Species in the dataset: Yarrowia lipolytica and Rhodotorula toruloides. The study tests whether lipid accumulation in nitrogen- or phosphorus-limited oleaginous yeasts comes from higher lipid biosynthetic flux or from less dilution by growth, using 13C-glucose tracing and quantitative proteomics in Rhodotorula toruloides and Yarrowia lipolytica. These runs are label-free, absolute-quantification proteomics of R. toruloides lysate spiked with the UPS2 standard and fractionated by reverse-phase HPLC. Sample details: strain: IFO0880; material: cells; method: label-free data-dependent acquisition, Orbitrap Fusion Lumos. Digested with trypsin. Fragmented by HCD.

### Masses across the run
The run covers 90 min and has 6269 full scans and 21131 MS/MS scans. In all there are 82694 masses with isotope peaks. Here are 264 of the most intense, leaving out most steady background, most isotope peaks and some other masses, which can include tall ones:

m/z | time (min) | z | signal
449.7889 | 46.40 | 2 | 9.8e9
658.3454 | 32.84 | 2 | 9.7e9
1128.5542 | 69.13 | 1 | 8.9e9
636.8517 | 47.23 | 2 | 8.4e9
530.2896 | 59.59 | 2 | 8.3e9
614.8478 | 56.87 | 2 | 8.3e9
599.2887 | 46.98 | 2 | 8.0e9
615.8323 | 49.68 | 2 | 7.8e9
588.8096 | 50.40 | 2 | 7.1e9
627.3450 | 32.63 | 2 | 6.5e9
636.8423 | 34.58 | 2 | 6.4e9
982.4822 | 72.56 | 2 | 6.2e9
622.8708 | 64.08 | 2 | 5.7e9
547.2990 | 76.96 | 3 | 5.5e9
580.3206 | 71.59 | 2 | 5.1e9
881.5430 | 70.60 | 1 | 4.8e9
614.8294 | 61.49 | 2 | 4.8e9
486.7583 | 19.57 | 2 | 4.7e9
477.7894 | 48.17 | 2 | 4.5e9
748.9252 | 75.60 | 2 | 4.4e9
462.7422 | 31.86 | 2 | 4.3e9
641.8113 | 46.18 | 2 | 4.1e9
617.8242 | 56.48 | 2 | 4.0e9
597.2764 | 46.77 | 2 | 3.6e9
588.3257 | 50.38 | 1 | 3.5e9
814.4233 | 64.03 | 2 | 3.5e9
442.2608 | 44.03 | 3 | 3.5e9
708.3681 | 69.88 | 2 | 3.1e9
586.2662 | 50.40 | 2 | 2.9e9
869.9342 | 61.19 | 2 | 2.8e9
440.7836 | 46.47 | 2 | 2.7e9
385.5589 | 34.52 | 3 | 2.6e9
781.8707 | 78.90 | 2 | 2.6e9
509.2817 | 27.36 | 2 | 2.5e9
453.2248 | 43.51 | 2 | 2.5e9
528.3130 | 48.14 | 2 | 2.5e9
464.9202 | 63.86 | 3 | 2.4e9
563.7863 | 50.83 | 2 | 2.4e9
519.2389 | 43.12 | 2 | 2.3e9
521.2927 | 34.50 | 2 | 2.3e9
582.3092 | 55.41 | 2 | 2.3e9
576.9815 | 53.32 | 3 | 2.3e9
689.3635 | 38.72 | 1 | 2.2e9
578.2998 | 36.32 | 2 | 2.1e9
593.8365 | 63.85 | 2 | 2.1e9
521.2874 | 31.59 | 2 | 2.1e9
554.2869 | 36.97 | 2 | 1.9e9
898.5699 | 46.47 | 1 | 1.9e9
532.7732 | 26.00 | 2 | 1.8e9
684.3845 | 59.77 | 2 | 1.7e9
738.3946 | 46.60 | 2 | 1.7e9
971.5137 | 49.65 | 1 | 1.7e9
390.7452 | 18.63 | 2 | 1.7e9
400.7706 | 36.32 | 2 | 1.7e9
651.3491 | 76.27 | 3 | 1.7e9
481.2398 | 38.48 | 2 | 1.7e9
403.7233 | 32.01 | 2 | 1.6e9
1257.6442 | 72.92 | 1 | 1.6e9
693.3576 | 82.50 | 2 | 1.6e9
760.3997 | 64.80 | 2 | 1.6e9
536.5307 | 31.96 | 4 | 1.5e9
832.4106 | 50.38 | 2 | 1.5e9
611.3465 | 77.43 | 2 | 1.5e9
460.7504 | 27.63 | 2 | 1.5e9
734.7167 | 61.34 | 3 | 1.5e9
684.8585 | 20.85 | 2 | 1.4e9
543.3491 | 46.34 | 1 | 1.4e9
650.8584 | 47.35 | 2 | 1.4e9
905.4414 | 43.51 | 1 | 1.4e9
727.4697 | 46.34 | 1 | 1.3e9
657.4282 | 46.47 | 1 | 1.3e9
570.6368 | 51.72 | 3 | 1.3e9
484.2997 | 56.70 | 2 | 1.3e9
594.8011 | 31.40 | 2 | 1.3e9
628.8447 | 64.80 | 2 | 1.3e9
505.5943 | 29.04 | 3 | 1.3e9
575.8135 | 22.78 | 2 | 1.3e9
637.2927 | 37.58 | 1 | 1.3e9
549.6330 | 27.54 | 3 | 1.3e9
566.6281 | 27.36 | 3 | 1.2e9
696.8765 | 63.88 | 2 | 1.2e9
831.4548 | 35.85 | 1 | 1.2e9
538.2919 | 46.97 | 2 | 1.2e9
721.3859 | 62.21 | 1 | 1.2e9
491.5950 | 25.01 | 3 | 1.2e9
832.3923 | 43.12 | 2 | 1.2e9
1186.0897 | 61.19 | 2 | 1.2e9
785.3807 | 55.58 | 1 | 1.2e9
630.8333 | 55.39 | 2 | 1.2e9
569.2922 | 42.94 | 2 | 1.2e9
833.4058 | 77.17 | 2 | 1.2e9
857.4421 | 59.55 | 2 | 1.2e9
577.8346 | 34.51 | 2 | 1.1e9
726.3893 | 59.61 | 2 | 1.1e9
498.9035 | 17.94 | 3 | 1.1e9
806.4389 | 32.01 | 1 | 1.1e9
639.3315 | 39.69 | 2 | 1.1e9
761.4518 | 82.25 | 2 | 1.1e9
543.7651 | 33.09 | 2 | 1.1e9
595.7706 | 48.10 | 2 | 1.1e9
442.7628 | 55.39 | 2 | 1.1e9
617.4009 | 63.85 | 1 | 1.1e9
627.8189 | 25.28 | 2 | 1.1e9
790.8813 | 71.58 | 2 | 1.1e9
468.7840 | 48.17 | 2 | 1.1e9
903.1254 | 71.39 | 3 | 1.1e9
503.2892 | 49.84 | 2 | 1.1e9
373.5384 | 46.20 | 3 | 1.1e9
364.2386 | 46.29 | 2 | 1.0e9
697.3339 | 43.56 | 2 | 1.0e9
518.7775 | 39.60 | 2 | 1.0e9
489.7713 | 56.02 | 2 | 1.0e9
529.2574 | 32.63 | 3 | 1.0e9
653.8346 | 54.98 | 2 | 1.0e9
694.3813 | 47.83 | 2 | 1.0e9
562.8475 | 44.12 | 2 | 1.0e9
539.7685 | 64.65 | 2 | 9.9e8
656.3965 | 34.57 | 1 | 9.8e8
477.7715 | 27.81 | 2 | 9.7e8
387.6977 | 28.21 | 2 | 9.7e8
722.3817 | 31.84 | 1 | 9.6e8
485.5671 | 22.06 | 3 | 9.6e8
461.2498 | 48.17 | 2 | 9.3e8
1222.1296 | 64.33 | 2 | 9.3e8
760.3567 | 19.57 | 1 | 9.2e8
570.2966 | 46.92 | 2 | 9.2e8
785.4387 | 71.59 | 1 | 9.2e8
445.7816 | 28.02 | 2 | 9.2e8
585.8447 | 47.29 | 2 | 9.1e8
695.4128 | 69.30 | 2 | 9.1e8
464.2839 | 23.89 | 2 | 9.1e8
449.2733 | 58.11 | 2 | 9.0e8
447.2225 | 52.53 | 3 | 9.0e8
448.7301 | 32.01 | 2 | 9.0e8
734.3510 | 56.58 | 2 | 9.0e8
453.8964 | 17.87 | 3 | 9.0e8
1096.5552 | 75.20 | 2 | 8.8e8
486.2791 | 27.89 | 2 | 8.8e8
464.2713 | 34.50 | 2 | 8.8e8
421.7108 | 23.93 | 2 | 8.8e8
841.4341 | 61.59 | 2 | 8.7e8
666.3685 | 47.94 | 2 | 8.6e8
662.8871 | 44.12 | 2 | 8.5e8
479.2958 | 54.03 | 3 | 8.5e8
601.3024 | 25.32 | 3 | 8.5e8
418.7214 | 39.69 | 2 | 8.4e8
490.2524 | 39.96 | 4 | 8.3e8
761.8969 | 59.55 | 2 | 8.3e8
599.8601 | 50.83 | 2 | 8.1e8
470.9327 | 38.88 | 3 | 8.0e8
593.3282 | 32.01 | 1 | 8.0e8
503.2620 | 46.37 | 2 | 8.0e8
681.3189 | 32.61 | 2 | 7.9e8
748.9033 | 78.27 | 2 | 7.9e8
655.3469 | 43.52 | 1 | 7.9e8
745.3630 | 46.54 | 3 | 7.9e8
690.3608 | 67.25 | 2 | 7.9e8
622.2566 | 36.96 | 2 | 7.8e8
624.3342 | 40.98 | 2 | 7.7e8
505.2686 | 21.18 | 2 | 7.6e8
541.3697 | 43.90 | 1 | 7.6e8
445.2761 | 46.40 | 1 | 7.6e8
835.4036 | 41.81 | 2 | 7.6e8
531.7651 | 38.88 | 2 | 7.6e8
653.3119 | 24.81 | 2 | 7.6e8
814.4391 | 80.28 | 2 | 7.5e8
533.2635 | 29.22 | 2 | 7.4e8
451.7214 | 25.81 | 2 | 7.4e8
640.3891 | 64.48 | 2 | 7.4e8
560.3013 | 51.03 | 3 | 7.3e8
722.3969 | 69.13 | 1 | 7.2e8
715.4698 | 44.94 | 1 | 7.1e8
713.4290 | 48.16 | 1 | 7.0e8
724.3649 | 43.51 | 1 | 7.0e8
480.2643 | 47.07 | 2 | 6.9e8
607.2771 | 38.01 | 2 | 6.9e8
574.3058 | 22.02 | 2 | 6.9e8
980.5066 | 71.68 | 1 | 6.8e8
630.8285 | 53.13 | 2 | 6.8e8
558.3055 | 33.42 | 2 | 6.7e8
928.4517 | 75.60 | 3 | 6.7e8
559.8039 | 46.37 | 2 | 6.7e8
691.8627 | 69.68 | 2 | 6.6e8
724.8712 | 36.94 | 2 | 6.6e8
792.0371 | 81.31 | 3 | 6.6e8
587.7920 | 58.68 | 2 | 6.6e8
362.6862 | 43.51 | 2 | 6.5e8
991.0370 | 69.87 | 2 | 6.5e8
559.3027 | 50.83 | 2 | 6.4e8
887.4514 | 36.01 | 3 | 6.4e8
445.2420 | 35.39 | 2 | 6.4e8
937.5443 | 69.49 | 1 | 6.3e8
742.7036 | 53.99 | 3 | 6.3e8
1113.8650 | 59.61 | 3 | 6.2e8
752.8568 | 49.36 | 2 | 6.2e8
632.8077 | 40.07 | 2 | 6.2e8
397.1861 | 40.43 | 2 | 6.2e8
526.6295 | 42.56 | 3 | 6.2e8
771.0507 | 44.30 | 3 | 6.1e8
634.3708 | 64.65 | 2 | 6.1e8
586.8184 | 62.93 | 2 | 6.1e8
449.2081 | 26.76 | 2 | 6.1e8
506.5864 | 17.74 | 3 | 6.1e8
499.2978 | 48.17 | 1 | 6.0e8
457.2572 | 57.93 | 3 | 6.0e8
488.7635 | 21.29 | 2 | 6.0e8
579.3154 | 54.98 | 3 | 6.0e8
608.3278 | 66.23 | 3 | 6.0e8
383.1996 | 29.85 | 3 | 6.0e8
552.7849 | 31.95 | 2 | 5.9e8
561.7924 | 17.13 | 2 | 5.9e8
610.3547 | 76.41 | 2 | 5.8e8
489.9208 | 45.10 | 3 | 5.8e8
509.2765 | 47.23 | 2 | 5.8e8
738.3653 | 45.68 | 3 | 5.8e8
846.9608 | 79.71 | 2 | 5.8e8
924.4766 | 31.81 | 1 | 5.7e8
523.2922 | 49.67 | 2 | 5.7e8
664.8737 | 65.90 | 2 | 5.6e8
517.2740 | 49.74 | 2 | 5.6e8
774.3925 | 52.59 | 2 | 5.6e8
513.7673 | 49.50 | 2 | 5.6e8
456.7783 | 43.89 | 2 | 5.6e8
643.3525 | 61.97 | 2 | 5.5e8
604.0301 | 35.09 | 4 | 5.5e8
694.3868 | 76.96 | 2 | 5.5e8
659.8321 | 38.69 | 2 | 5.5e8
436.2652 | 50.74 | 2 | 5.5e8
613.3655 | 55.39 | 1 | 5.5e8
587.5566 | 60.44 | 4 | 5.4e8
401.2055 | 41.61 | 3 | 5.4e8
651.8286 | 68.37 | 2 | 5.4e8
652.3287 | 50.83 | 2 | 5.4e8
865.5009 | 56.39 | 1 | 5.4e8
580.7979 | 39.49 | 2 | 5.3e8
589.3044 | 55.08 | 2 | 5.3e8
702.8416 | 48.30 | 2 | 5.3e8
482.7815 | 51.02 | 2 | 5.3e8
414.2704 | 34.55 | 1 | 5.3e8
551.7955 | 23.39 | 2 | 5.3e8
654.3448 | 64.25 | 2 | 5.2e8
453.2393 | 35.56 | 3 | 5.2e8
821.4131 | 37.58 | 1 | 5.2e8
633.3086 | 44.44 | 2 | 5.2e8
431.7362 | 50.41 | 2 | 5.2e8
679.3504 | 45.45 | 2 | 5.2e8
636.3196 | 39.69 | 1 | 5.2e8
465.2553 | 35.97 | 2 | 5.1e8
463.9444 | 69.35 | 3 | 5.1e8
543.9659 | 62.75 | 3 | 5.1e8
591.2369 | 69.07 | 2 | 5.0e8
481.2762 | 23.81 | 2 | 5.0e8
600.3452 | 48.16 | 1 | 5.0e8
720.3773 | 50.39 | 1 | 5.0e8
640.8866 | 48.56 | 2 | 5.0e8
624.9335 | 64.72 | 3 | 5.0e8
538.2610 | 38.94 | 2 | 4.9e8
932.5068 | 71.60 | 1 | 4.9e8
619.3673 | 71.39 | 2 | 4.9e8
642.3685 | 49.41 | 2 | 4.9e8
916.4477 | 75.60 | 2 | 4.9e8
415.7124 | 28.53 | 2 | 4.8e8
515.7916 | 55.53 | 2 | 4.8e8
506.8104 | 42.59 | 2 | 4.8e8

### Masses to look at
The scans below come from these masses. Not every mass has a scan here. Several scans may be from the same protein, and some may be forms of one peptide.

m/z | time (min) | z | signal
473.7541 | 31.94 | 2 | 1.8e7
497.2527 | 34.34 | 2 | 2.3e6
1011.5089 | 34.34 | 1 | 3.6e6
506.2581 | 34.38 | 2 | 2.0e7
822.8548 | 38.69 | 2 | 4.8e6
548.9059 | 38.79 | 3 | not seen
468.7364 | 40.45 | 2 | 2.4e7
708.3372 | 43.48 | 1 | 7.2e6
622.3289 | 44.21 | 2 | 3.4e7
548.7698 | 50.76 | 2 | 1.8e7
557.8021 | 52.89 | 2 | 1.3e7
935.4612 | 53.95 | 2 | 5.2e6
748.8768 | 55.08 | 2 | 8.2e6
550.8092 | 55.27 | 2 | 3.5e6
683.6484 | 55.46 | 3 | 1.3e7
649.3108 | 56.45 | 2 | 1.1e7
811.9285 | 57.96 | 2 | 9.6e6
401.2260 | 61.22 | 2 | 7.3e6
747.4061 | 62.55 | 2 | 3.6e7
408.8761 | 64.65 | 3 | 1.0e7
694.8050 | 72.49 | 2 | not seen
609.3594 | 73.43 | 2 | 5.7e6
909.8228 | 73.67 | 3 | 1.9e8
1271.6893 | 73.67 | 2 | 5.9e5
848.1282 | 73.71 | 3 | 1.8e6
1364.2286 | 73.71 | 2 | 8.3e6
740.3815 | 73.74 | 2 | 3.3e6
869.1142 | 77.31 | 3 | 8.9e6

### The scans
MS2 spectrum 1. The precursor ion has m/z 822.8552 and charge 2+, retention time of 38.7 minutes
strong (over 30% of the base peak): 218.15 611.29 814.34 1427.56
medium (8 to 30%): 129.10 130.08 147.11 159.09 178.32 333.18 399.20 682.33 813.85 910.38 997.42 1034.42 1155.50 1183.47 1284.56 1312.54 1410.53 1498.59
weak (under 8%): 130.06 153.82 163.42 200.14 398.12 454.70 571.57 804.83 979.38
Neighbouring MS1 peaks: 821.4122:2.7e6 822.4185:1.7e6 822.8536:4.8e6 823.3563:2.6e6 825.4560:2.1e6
Match: RNQPDAC[Nethylmaleimide]SWEDAK - very strong
Protein: FGENESH: predicted gene_2.151 protein (FGENESH: predicted gene_2.151, A0A0K3CD60)
What each peak is:
y1+ 147.11
y2+ 218.15
y3+ 333.18
y8+ 1034.42
b3+ 399.20
b5+ 611.29
b6+ 682.33
b7+ 910.38
b8+ 997.42
b9+ 1183.47
b10+ 1312.54
b11+ 1427.56
b12+ 1498.59
y1-H2O+ 129.10
y1-NH3+ 130.08
y2-H2O+ 200.14
b11-NH3+ 1410.53
a9+ 1155.50
prec-H2O++ 813.85
prec-NH3++ 814.34
immonium W 159.09

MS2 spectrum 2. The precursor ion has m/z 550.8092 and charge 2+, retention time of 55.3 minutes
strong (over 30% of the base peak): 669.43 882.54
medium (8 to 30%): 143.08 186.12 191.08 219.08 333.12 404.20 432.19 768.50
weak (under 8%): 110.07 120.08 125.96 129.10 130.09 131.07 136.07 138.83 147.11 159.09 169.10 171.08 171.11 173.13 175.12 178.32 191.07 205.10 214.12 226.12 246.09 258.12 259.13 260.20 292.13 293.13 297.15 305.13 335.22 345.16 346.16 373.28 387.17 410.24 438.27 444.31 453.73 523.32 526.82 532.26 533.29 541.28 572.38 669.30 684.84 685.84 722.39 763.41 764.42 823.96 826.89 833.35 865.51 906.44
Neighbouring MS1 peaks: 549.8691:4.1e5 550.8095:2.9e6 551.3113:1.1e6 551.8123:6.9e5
Match: SMNVPQAILK - very strong
Protein: Chaps family protein (FGENESH: predicted gene_3.645, A0A0K3CBT8)
What each peak is:
y1+ 147.11
y2+ 260.20
y3+ 373.28
y4+ 444.31
y5+ 572.38
y6+ 669.43
y6++ 335.22
y7+ 768.50
y8+ 882.54
b2+ 219.08
b3+ 333.12
b4+ 432.19
y1-H2O+ 129.10
y1-NH3+ 130.09
y8-NH3+ 865.51
a2+ 191.08
a3+ 305.13
a4+ 404.20
internal NV-CO 186.12
internal NV 214.12
internal MN 246.09
internal PQA 297.15
internal MNV 345.16
internal PQAI 410.24
internal PQAIL 523.32

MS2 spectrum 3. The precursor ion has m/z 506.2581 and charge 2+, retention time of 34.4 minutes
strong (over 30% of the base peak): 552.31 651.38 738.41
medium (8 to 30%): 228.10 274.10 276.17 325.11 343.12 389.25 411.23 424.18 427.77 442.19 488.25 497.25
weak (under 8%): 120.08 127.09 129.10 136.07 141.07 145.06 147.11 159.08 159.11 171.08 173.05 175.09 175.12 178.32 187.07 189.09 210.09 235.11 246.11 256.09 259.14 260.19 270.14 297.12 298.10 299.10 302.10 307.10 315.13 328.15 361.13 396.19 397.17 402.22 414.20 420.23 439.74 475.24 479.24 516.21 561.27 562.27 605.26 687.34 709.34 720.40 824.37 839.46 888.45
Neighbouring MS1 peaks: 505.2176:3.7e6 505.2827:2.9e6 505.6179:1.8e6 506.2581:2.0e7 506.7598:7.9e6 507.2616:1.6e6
Match: DGTSVYITR - very strong
Protein: arginine--tRNA ligase (FGENESH: predicted gene_12.5, A0A0K3CJX9)
What each peak is:
y1+ 175.12
y2+ 276.17
y3+ 389.25
y4+ 552.31
y5+ 651.38
y6+ 738.41
y7+ 839.46
y7++ 420.23
b2+ 173.05
b3+ 274.10
b4+ 361.13
y2-NH3+ 259.14
y6-H2O+ 720.40
y7-H2O++ 411.23
y8-H2O++ 439.74
b3-H2O+ 256.09
b4-H2O+ 343.12
b5-H2O+ 442.19
b6-H2O+ 605.26
a2+ 145.06
a3+ 246.11
prec-H2O++ 497.25
internal GT-H2O 141.07
internal GT 159.08
internal TS-H2O 171.08
internal TS 189.09
immonium Y 136.07

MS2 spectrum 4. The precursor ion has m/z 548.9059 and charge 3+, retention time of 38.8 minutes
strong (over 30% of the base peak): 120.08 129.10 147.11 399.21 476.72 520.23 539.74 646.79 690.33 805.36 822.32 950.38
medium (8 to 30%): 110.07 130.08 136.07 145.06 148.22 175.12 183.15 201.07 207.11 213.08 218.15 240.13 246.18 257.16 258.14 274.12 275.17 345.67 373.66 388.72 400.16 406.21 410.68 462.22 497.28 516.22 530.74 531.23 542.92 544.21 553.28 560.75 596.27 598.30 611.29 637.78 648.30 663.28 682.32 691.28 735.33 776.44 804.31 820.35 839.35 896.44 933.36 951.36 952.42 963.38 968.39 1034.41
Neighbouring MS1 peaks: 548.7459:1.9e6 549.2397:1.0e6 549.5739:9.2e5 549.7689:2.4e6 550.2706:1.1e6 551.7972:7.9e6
The same neutral mass as scan 1, in a different charge state and at about the same time. Recurring here: scan 1's b3+, b5+, b6+, y1+, y2+ and y8+.
Match: RNQPDAC[Nethylmaleimide]SWEDAK - very strong
Protein: FGENESH: predicted gene_2.151 protein (FGENESH: predicted gene_2.151, A0A0K3CD60)
What each peak is:
y1+ 147.11
y2+ 218.15
y4+ 462.22
y5+ 648.30
y6+ 735.33
y7+ 963.38
y8+ 1034.41
b3+ 399.21
b5+ 611.29
b6+ 682.32
y1-H2O+ 129.10
y1-NH3+ 130.08

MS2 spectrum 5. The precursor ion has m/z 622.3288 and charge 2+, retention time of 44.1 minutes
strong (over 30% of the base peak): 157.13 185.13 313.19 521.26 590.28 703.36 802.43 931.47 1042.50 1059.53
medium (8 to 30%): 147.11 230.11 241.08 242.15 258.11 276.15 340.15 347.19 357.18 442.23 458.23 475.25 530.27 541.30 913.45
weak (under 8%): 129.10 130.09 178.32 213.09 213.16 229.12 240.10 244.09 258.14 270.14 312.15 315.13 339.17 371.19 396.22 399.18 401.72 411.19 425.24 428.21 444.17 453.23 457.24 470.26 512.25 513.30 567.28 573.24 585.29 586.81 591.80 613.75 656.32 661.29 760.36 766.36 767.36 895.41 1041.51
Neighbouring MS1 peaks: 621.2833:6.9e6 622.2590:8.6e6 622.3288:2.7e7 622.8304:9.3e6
Match: AIQEVIDQAEK - very strong
Protein: Acyltransferase ChoActase/COT/CPT (FGENESH: predicted gene_10.16, A0A0K3CK59)
What each peak is:
y1+ 147.11
y2+ 276.15
y3+ 347.19
y4+ 475.25
y5+ 590.28
y6+ 703.36
y7+ 802.43
y7++ 401.72
y8+ 931.47
y9+ 1059.53
y9++ 530.27
y10++ 586.81
b2+ 185.13
b3+ 313.19
b4+ 442.23
b5+ 541.30
y1-H2O+ 129.10
y1-NH3+ 130.09
y2-H2O+ 258.14
y4-H2O+ 457.24
y4-NH3+ 458.23
y5-NH3+ 573.24
y8-H2O+ 913.45
y9-H2O+ 1041.51
y9-NH3+ 1042.50
y9-H2O++ 521.26
a2+ 157.13
a5+ 513.30
internal VI 213.16
internal EV 229.12
internal QE-CO 230.11
internal QE-H2O 240.10
internal IQ 242.15
internal DQ 244.09
internal QE 258.11
internal DQA 315.13
internal QEV-H2O 339.17
internal QEV 357.18
internal IQE 371.19
internal IDQA 428.21
internal DQAE 444.17
internal IQEV 470.26

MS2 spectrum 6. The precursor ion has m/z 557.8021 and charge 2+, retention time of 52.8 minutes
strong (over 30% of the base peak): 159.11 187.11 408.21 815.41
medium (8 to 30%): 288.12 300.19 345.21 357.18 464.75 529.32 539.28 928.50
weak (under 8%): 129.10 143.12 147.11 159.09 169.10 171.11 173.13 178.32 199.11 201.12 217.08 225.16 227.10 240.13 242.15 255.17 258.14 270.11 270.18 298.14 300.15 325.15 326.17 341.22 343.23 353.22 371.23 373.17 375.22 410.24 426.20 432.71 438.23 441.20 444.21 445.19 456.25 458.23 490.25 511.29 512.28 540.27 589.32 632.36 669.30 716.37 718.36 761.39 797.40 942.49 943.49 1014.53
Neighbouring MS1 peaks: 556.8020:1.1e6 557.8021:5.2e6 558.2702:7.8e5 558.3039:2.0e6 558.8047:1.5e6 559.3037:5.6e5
Match: SVLPEVDVEK - weak; else SVIPEVDVEK - weak
Protein: arginine--tRNA ligase (FGENESH: predicted gene_12.5, A0A0K3CJX9)
What each peak is, taking the likeliest candidate:
y1+ 147.11
y3+ 375.22
y4+ 490.25
y5+ 589.32
y6+ 718.36
y7+ 815.41
y7++ 408.21
y8+ 928.50
y8++ 464.75
b2+ 187.11
b3+ 300.19
y1-H2O+ 129.10
y2-H2O+ 258.14
y7-H2O+ 797.40
b2-H2O+ 169.10
a2+ 159.11
internal PE-CO 199.11
internal PE 227.10
internal PEV 326.17
internal PEVD 441.20
internal PEVDVE 669.30

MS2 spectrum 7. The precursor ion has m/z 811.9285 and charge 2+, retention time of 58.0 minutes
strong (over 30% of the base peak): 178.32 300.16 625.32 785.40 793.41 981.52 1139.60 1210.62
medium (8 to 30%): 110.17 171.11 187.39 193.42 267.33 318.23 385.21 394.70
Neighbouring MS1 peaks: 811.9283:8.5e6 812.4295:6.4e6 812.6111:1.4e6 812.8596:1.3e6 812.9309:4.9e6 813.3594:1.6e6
Match: VAELAGTPVPGYHAVAA - strong
Protein: Uncharacterized protein (FGENESH: predicted gene_6.184, A0A0K3CJQ6)
What each peak is:
y8+ 785.40
y10+ 981.52
y12+ 1139.60
y13+ 1210.62
b2+ 171.11
b3+ 300.16
internal AELA 385.21

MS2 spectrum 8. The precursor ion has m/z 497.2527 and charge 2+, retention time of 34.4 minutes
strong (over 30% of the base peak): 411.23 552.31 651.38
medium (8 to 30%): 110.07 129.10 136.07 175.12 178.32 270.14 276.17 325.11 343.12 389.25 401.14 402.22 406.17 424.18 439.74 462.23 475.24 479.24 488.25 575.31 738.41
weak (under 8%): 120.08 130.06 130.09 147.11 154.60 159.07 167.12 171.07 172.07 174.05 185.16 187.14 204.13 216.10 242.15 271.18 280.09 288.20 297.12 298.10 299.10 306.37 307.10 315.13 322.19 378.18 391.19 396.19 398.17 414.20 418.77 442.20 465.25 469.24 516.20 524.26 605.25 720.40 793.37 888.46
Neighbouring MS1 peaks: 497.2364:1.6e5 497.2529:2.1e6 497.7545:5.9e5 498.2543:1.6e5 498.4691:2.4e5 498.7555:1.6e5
Relative to scan 3, this peptide measures about 18.01 Da lighter. Shared peaks include scan 3's y1+, y2+, y3+, y4+, y5+ and y6+. Moved by the same mass, divided by the ion's charge: that scan's b4+ to 343.12, y7++ to 411.23.
Match: DGT[Dehydrated]SVYITR - moderate; else D[Dehydrated]GTSVYITR - very weak; else DGTS[Dehydrated]VYITR - very weak
Protein: arginine--tRNA ligase (FGENESH: predicted gene_12.5, A0A0K3CJX9)
What each peak is, taking the likeliest candidate:
y1+ 175.12
y2+ 276.17
y3+ 389.25
y4+ 552.31
y5+ 651.38
y6+ 738.41
y7++ 411.23
y8++ 439.74
b4+ 343.12
b5+ 442.20
b6+ 605.25
y6-H2O+ 720.40
y7-H2O++ 402.22
b4-H2O+ 325.11
b5-H2O+ 424.18
a4+ 315.13
a5+ 414.20
prec-H2O++ 488.25
internal T[Dehydrated]S 171.07
internal T[Dehydrated]SV 270.14
immonium Y 136.07

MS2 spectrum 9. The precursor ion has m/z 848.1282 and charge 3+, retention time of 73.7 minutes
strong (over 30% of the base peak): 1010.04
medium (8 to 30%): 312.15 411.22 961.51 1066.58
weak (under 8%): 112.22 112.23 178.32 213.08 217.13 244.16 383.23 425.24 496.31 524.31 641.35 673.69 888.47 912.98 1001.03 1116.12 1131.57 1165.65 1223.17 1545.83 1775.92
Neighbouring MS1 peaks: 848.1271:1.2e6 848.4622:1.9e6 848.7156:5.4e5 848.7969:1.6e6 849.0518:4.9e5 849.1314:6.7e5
Match: PDVVLPPPAERPSAIDTSLLTEPK - strong
Protein: arginine--tRNA ligase (FGENESH: predicted gene_12.5, A0A0K3CJX9)
What each peak is:
y2+ 244.16
y17++ 912.98
y18++ 961.51
y19++ 1010.04
y20++ 1066.58
y21++ 1116.12
y22++ 1165.65
y23++ 1223.17
b2+ 213.08
b3+ 312.15
b4+ 411.22
b5+ 524.31
y19-H2O++ 1001.03
a4+ 383.23
a5+ 496.31

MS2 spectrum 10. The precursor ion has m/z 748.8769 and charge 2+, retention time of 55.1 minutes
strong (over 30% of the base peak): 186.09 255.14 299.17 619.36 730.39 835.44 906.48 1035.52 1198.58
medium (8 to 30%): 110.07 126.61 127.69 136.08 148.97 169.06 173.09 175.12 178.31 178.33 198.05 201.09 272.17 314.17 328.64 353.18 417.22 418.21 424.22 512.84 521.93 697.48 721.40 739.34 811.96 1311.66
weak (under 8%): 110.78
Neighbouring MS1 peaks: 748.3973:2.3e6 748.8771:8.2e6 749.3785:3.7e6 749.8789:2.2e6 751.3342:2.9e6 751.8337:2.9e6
Match: ANLYEANGYNVLR - very strong
Protein: arginine--tRNA ligase (FGENESH: predicted gene_12.5, A0A0K3CJX9)
What each peak is:
y1+ 175.12
y6+ 721.40
y7+ 835.44
y8+ 906.48
y9+ 1035.52
y10+ 1198.58
y11+ 1311.66
b2+ 186.09
b3+ 299.17
b2-NH3+ 169.06
internal EA-CO 173.09
internal EA 201.09
immonium Y 136.08

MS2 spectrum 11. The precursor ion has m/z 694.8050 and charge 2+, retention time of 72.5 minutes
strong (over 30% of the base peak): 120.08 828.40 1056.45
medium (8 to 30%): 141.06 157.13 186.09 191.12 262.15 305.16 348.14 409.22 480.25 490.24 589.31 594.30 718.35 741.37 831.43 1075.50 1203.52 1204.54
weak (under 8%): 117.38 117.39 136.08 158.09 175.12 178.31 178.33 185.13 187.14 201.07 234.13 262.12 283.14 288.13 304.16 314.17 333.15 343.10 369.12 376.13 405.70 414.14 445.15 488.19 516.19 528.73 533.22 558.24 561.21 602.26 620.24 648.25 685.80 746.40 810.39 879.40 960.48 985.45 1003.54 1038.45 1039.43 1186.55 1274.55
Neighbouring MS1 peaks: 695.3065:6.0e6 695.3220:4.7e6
Match: GGAFC[Nethylmaleimide]SFNAFSR - very strong
Protein: Chaps family protein (FGENESH: predicted gene_3.645, A0A0K3CBT8)
What each peak is:
y1+ 175.12
y2+ 262.15
y3+ 409.22
y4+ 480.25
y5+ 594.30
y6+ 741.37
y7+ 828.40
y8+ 1056.45
y8++ 528.73
y9+ 1203.52
y9++ 602.26
y10+ 1274.55
b3+ 186.09
b4+ 333.15
b5+ 561.21
b6+ 648.25
y7-H2O+ 810.39
y7-H2O++ 405.70
y8-H2O+ 1038.45
y8-NH3+ 1039.43
a3+ 158.09
a4+ 305.16
a5+ 533.22
a6+ 620.24
prec-H2O++ 685.80
internal FC[Nethylmaleimide]-CO 348.14
internal FC[Nethylmaleimide] 376.13
immonium F 120.08

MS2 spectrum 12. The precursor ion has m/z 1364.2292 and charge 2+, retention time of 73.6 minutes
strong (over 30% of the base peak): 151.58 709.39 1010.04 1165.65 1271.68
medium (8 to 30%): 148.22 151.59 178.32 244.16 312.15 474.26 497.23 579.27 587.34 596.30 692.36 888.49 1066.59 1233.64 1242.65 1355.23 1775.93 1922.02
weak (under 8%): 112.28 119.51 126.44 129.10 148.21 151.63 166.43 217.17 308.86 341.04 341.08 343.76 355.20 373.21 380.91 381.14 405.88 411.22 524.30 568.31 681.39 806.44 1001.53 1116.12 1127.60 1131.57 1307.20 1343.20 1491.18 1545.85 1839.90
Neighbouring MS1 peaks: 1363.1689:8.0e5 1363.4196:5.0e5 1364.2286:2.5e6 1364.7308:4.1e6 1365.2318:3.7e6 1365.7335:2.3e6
Relative to scan 9, this peptide measures about 185.08 Da heavier. The two peak together, so the shorter may have broken off the longer in the ion source. The peaks in common include that scan's y2+, y19++, y20++, y21++ and y22++. Moved by the same mass: scan 9's b3+ to 497.23 (b5+ here), b4+ to 596.30 (b6+ here), b5+ to 709.39 (b7+ here).
Match: NAPDVVLPPPAERPSAIDTSLLTEPK - strong
Protein: arginine--tRNA ligase (FGENESH: predicted gene_12.5, A0A0K3CJX9)
What each peak is:
y2+ 244.16
y3+ 373.21
y4+ 474.26
y5+ 587.34
y8+ 888.49
y18+ 1922.02
y19++ 1010.04
y20++ 1066.59
y21++ 1116.12
y22++ 1165.65
y24++ 1271.68
y25++ 1307.20
b5+ 497.23
b6+ 596.30
b7+ 709.39
b8+ 806.44
b22++ 1127.60
b24++ 1242.65
y1-H2O+ 129.10
y3-H2O+ 355.20
y19-NH3++ 1001.53
b4-NH3+ 381.14
b6-NH3+ 579.27
b7-NH3+ 692.36
b24-H2O++ 1233.64
a6+ 568.31
a7+ 681.39
prec-H2O++ 1355.23
internal PDV 312.15
internal PDVV 411.22
internal PDVVL 524.30

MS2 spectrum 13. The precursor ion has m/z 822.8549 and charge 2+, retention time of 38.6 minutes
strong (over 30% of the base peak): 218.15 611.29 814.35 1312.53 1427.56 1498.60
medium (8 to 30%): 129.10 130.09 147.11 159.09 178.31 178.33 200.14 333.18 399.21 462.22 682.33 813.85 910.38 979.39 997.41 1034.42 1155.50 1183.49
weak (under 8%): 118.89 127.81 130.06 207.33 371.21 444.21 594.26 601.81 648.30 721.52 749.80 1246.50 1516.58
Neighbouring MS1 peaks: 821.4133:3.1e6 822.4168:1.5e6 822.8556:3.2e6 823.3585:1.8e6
Same precursor as scan 1 and at about the same time. The peaks in common include scan 1's b9+, b10+, b11+, b12+, y1+, y2+, y3+ and y8+.
Match: RNQPDAC[Nethylmaleimide]SWEDAK - very strong
Protein: FGENESH: predicted gene_2.151 protein (FGENESH: predicted gene_2.151, A0A0K3CD60)
What each peak is:
y1+ 147.11
y2+ 218.15
y3+ 333.18
y4+ 462.22
y5+ 648.30
y8+ 1034.42
y10+ 1246.50
b3+ 399.21
b5+ 611.29
b6+ 682.33
b7+ 910.38
b8+ 997.41
b9+ 1183.49
b10+ 1312.53
b11+ 1427.56
b12+ 1498.60
b12++ 749.80
y1-H2O+ 129.10
y1-NH3+ 130.09
y2-H2O+ 200.14
y4-H2O+ 444.21
b5-NH3+ 594.26
b8-H2O+ 979.39
a3+ 371.21
a9+ 1155.50
prec-H2O++ 813.85
prec-NH3++ 814.35
immonium W 159.09

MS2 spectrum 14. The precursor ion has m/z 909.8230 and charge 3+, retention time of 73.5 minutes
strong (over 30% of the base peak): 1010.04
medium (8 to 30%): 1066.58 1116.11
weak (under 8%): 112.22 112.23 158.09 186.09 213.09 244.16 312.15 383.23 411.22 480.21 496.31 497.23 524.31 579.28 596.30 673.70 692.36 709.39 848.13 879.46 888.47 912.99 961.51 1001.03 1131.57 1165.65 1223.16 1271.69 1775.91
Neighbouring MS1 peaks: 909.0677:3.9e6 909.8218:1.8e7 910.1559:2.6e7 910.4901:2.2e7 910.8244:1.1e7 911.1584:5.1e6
The same neutral mass as scan 12, at another charge and at about the same time. The peaks in common include that scan's b6+, b7+, y2+, y19++, y20++, y21++, y22++ and y24++.
Match: NAPDVVLPPPAERPSAIDTSLLTEPK - strong
Protein: arginine--tRNA ligase (FGENESH: predicted gene_12.5, A0A0K3CJX9)
What each peak is:
y2+ 244.16
y17++ 912.99
y18++ 961.51
y19++ 1010.04
y20++ 1066.58
y21++ 1116.11
y22++ 1165.65
y23++ 1223.16
y24++ 1271.69
y24+++ 848.13
b2+ 186.09
b5+ 497.23
b6+ 596.30
b7+ 709.39
y19-H2O++ 1001.03
b5-NH3+ 480.21
b6-NH3+ 579.28
b7-NH3+ 692.36
a2+ 158.09
internal PD 213.09
internal PDV 312.15
internal PDVV 411.22
internal PDVVL 524.31

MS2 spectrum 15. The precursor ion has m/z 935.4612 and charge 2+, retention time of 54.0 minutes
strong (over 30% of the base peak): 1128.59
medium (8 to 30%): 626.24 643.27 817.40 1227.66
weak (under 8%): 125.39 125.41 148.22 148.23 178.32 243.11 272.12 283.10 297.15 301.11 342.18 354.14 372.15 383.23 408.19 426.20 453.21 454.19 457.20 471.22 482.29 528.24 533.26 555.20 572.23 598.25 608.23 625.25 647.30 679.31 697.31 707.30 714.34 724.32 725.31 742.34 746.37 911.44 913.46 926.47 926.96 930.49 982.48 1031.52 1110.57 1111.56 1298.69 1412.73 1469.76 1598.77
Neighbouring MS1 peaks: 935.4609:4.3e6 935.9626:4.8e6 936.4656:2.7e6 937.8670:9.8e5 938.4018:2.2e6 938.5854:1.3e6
Match: DGVEGNAVPTIAVNGEEAK - very strong
Protein: Chaps family protein (FGENESH: predicted gene_3.645, A0A0K3CBT8)
What each peak is:
y5+ 533.26
y6+ 647.30
y7+ 746.37
y8+ 817.40
y9+ 930.49
y11+ 1128.59
y12+ 1227.66
y13+ 1298.69
y14+ 1412.73
y15+ 1469.76
b3+ 272.12
b6+ 572.23
b7+ 643.27
b8+ 742.34
y9-NH3+ 913.46
y11-H2O+ 1110.57
y11-NH3+ 1111.56
b6-NH3+ 555.20
b7-H2O+ 625.25
b7-NH3+ 626.24
b8-H2O+ 724.32
b8-NH3+ 725.31
a8+ 714.34
internal GNA 243.11
internal EGN-H2O 283.10
internal EGN 301.11
internal EGNA 372.15
internal PTIA 383.23

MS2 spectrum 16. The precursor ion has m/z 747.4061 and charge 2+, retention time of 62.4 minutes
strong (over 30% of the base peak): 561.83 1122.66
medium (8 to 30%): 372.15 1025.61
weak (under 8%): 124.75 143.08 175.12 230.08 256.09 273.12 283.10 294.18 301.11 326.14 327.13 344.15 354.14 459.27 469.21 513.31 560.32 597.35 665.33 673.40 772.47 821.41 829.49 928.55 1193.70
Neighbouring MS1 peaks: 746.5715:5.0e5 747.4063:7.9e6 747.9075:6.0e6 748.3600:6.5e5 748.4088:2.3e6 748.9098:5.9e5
Match: GGDAAPPVGVLTGINR - very strong
Protein: Acyltransferase ChoActase/COT/CPT (FGENESH: predicted gene_10.16, A0A0K3CK59)
What each peak is:
y1+ 175.12
y4+ 459.27
y5+ 560.32
y6+ 673.40
y7+ 772.47
y8+ 829.49
y9+ 928.55
y10+ 1025.61
y10++ 513.31
y11+ 1122.66
y11++ 561.83
y12+ 1193.70
y12++ 597.35
b3+ 230.08
b4+ 301.11
b5+ 372.15
b6+ 469.21
b8+ 665.33
b10+ 821.41
b4-H2O+ 283.10
b5-H2O+ 354.14
a4+ 273.12
a5+ 344.15
internal AA 143.08
internal PPV 294.18

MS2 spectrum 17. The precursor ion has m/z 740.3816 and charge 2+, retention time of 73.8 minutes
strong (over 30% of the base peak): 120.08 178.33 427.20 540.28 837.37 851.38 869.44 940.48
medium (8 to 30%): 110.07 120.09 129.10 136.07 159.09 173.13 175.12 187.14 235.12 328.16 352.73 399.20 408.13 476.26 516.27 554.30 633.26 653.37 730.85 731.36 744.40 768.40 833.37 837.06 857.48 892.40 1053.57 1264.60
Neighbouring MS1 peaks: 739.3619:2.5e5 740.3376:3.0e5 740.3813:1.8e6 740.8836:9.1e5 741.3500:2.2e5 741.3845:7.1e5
Match: [Gln->pyro-Glu]-QPFALATDVHELR - very strong
Protein: FGENESH: predicted gene_2.151 protein (FGENESH: predicted gene_2.151, A0A0K3CD60)
What each peak is:
y1+ 175.12
y4+ 554.30
y5+ 653.37
y6+ 768.40
y7+ 869.44
y8+ 940.48
y9+ 1053.57
b4+ 427.20
b5+ 540.28
a3+ 328.16
a4+ 399.20
immonium H 110.07
immonium F 120.08

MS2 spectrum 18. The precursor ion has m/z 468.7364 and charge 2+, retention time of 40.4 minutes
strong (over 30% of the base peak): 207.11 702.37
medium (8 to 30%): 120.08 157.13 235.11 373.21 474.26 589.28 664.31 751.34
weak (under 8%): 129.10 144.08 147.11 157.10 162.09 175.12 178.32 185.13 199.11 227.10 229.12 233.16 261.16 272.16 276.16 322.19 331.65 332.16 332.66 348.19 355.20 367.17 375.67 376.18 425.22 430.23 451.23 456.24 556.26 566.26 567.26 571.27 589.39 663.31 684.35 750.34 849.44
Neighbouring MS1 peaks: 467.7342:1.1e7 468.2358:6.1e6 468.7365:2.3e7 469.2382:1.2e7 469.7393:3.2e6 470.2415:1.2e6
Match: no peptide assigned

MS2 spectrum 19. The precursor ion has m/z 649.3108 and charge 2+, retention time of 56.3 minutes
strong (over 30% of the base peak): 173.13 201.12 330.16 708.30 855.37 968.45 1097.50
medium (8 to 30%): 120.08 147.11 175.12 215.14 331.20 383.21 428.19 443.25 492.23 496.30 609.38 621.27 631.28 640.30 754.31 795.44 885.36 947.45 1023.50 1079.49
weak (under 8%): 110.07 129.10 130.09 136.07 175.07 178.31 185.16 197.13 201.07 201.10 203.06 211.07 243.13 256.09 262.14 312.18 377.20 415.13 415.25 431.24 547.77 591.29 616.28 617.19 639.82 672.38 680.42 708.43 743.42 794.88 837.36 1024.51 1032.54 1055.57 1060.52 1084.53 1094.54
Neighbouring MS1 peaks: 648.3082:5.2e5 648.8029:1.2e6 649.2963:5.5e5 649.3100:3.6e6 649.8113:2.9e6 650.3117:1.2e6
Match: SLEIFSEDTEK - very strong
Protein: FGENESH: predicted gene_2.151 protein (FGENESH: predicted gene_2.151, A0A0K3CD60)
What each peak is:
y1+ 147.11
y3+ 377.20
y4+ 492.23
y5+ 621.27
y6+ 708.30
y7+ 855.37
y7++ 428.19
y8+ 968.45
y9+ 1097.50
b2+ 201.12
b3+ 330.16
b4+ 443.25
y1-H2O+ 129.10
y1-NH3+ 130.09
y7-H2O+ 837.36
y9-H2O+ 1079.49
a2+ 173.13
a4+ 415.25
prec-H2O++ 640.30
internal LE-CO 215.14
internal LE 243.13
immonium F 120.08

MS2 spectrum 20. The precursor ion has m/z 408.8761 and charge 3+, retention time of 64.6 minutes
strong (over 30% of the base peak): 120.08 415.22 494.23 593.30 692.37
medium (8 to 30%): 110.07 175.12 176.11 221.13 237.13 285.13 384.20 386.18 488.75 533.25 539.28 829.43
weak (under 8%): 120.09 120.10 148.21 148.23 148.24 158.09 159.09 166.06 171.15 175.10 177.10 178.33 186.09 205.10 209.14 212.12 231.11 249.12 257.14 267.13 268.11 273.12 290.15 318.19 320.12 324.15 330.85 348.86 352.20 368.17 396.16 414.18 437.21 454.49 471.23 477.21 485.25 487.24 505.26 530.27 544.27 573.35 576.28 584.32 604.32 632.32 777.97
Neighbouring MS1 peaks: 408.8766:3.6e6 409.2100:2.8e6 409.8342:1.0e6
Match: FTFHVVGFDR - very strong
Protein: SigF-like NTF2-like domain-containing protein (FGENESH: predicted gene_8.244, A0A0K3CHU8)
What each peak is:
y1+ 175.12
y2+ 290.15
y3+ 437.21
y4+ 494.23
y5+ 593.30
y6+ 692.37
y7+ 829.43
y7++ 415.22
y8++ 488.75
y9++ 539.28
b2+ 249.12
b4+ 533.25
b4++ 267.13
b5+ 632.32
y1-NH3+ 158.09
y2-NH3+ 273.12
y4-NH3+ 477.21
y5-NH3+ 576.28
y9-H2O++ 530.27
b2-H2O+ 231.11
a2+ 221.13
a4+ 505.26
a5+ 604.32
internal GF-CO 177.10
internal GF 205.10
internal HV-CO 209.14
internal HV 237.13
internal FH-CO 257.14
internal FH 285.13
internal GFD 320.12
internal TFH-H2O 368.17
internal FHV 384.20
internal TFH 386.18
internal TFHV 485.25
immonium H 110.07
immonium F 120.08

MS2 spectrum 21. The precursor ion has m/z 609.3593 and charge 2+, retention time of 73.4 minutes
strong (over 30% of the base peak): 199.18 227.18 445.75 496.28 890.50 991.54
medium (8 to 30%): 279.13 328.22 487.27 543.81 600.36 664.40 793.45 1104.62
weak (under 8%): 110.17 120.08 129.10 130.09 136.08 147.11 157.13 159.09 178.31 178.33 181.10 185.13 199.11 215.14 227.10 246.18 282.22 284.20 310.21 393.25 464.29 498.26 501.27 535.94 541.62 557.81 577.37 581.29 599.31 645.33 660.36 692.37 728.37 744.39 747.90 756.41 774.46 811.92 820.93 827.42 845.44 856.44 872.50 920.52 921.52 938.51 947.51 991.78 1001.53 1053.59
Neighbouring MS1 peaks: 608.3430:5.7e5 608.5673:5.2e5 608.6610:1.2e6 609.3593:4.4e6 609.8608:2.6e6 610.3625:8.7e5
Match: ILTPESLAFVK - very strong
Protein: Acyltransferase ChoActase/COT/CPT (FGENESH: predicted gene_10.16, A0A0K3CK59)
What each peak is:
y1+ 147.11
y2+ 246.18
y3+ 393.25
y4+ 464.29
y5+ 577.37
y6+ 664.40
y7+ 793.45
y8+ 890.50
y8++ 445.75
y9+ 991.54
y9++ 496.28
y10+ 1104.62
b2+ 227.18
b3+ 328.22
y1-H2O+ 129.10
y1-NH3+ 130.09
y9-H2O++ 487.27
y10-H2O++ 543.81
b3-H2O+ 310.21
b10-H2O+ 1053.59
a2+ 199.18
prec-H2O++ 600.36
internal LA-CO 157.13
internal TP-H2O 181.10
internal LA 185.13
internal TP 199.11
internal LT 215.14
internal PE 227.10
internal PESLAF 645.33
immonium F 120.08

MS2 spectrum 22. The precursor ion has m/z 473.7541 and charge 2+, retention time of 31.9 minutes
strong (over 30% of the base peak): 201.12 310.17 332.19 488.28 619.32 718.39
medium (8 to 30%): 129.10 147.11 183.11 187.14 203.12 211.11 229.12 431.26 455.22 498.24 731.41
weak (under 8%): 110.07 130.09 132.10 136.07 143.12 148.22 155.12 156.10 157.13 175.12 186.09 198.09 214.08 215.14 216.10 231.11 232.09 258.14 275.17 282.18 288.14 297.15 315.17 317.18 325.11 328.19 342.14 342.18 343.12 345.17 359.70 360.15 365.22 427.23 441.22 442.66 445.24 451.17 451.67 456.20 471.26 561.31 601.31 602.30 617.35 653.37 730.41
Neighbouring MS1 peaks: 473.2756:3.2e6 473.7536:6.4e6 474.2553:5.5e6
Match: EVVMGVGQK - very strong
Protein: BY PROTMAP: gi|472584121|gb|EMS21727.1| protein of Uncharacterized protein family, YAP/Alf4/glomulin [Rhodosporidium toruloides NP11] gi|647394555|emb|CDR35786.1| RHTO0S01e07074g1_1 [Rhodosporidium... (FGENESH: predicted gene_10.50, A0A0K3CKZ1)
What each peak is:
y1+ 147.11
y2+ 275.17
y3+ 332.19
y4+ 431.26
y5+ 488.28
y6+ 619.32
y7+ 718.39
y7++ 359.70
b2+ 229.12
b3+ 328.19
y1-H2O+ 129.10
y1-NH3+ 130.09
y2-NH3+ 258.14
y3-NH3+ 315.17
y5-NH3+ 471.26
y6-NH3+ 602.30
b2-H2O+ 211.11
b3-H2O+ 310.17
b4-H2O+ 441.22
b5-H2O+ 498.24
a2+ 201.12
internal GQ 186.09
internal VM-CO 203.12
internal VM 231.11
internal VMG 288.14
internal GVGQ 342.18

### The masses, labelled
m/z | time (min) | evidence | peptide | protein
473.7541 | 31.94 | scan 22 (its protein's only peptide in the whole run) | EVVMGVGQK | BY PROTMAP: gi|472584121|gb|EMS21727.1| protein of Uncharacterized protein family, YAP/Alf4/glomulin [Rhodosporidium toruloides NP11] gi|647394555|emb|CDR35786.1| RHTO0S01e07074g1_1 [Rhodosporidium... (A0A0K3CKZ1) (rests on one peptide)
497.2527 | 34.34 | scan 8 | DGT[Dehydrated]SVYITR (site uncertain) | arginine--tRNA ligase (A0A0K3CJX9)
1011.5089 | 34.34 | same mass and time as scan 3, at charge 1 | DGTSVYITR | arginine--tRNA ligase (A0A0K3CJX9)
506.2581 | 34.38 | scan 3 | DGTSVYITR | arginine--tRNA ligase (A0A0K3CJX9)
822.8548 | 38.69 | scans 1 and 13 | RNQPDAC[Nethylmaleimide]SWEDAK | FGENESH: predicted gene_2.151 protein (A0A0K3CD60)
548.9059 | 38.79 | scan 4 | RNQPDAC[Nethylmaleimide]SWEDAK | FGENESH: predicted gene_2.151 protein (A0A0K3CD60)
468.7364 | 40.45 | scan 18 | unknown | -
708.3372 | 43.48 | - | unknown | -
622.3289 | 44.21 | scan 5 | AIQEVIDQAEK | Acyltransferase ChoActase/COT/CPT (A0A0K3CK59)
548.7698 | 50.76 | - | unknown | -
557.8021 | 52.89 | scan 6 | SVLPEVDVEK (I or L uncertain) | arginine--tRNA ligase (A0A0K3CJX9)
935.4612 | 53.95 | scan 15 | DGVEGNAVPTIAVNGEEAK | Chaps family protein (A0A0K3CBT8)
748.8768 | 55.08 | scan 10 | ANLYEANGYNVLR | arginine--tRNA ligase (A0A0K3CJX9)
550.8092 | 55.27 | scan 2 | SMNVPQAILK | Chaps family protein (A0A0K3CBT8)
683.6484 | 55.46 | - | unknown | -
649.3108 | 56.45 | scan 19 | SLEIFSEDTEK | FGENESH: predicted gene_2.151 protein (A0A0K3CD60)
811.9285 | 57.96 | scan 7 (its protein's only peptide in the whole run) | VAELAGTPVPGYHAVAA | Uncharacterized protein (A0A0K3CJQ6) (rests on one peptide)
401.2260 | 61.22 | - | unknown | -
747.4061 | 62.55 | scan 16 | GGDAAPPVGVLTGINR | Acyltransferase ChoActase/COT/CPT (A0A0K3CK59)
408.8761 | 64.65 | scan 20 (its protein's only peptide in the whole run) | FTFHVVGFDR | SigF-like NTF2-like domain-containing protein (A0A0K3CHU8) (rests on one peptide)
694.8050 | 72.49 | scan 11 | GGAFC[Nethylmaleimide]SFNAFSR | Chaps family protein (A0A0K3CBT8)
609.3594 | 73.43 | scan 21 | ILTPESLAFVK | Acyltransferase ChoActase/COT/CPT (A0A0K3CK59)
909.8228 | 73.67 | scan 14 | NAPDVVLPPPAERPSAIDTSLLTEPK | arginine--tRNA ligase (A0A0K3CJX9)
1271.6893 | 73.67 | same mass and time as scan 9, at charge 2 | PDVVLPPPAERPSAIDTSLLTEPK | arginine--tRNA ligase (A0A0K3CJX9)
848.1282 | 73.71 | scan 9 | PDVVLPPPAERPSAIDTSLLTEPK | arginine--tRNA ligase (A0A0K3CJX9)
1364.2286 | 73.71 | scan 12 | NAPDVVLPPPAERPSAIDTSLLTEPK | arginine--tRNA ligase (A0A0K3CJX9)
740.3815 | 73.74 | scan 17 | [Gln->pyro-Glu]-QPFALATDVHELR | FGENESH: predicted gene_2.151 protein (A0A0K3CD60)
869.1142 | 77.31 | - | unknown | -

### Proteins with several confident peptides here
- Scans 1, 4, 13, 17 and 19: 3 peptides of FGENESH: predicted gene_2.151 protein (FGENESH: predicted gene_2.151, A0A0K3CD60). These scans cover residues 139-151, 157-169 and 716-726 of its 927 residues.
- Scans 2, 11 and 15: 3 peptides of Chaps family protein (FGENESH: predicted gene_3.645, A0A0K3CBT8). These scans cover residues 102-113, 491-509 and 735-744 of its 764 residues.
- Scans 3, 6, 8, 9, 10, 12 and 14: 5 peptides of arginine--tRNA ligase (FGENESH: predicted gene_12.5, A0A0K3CJX9). These scans cover residues 39-48, 205-217, 365-373 and 526-551 of its 635 residues.
- Scans 5, 16 and 21: 3 peptides of Acyltransferase ChoActase/COT/CPT (FGENESH: predicted gene_10.16, A0A0K3CK59). These scans cover residues 285-311 and 525-535 of its 693 residues.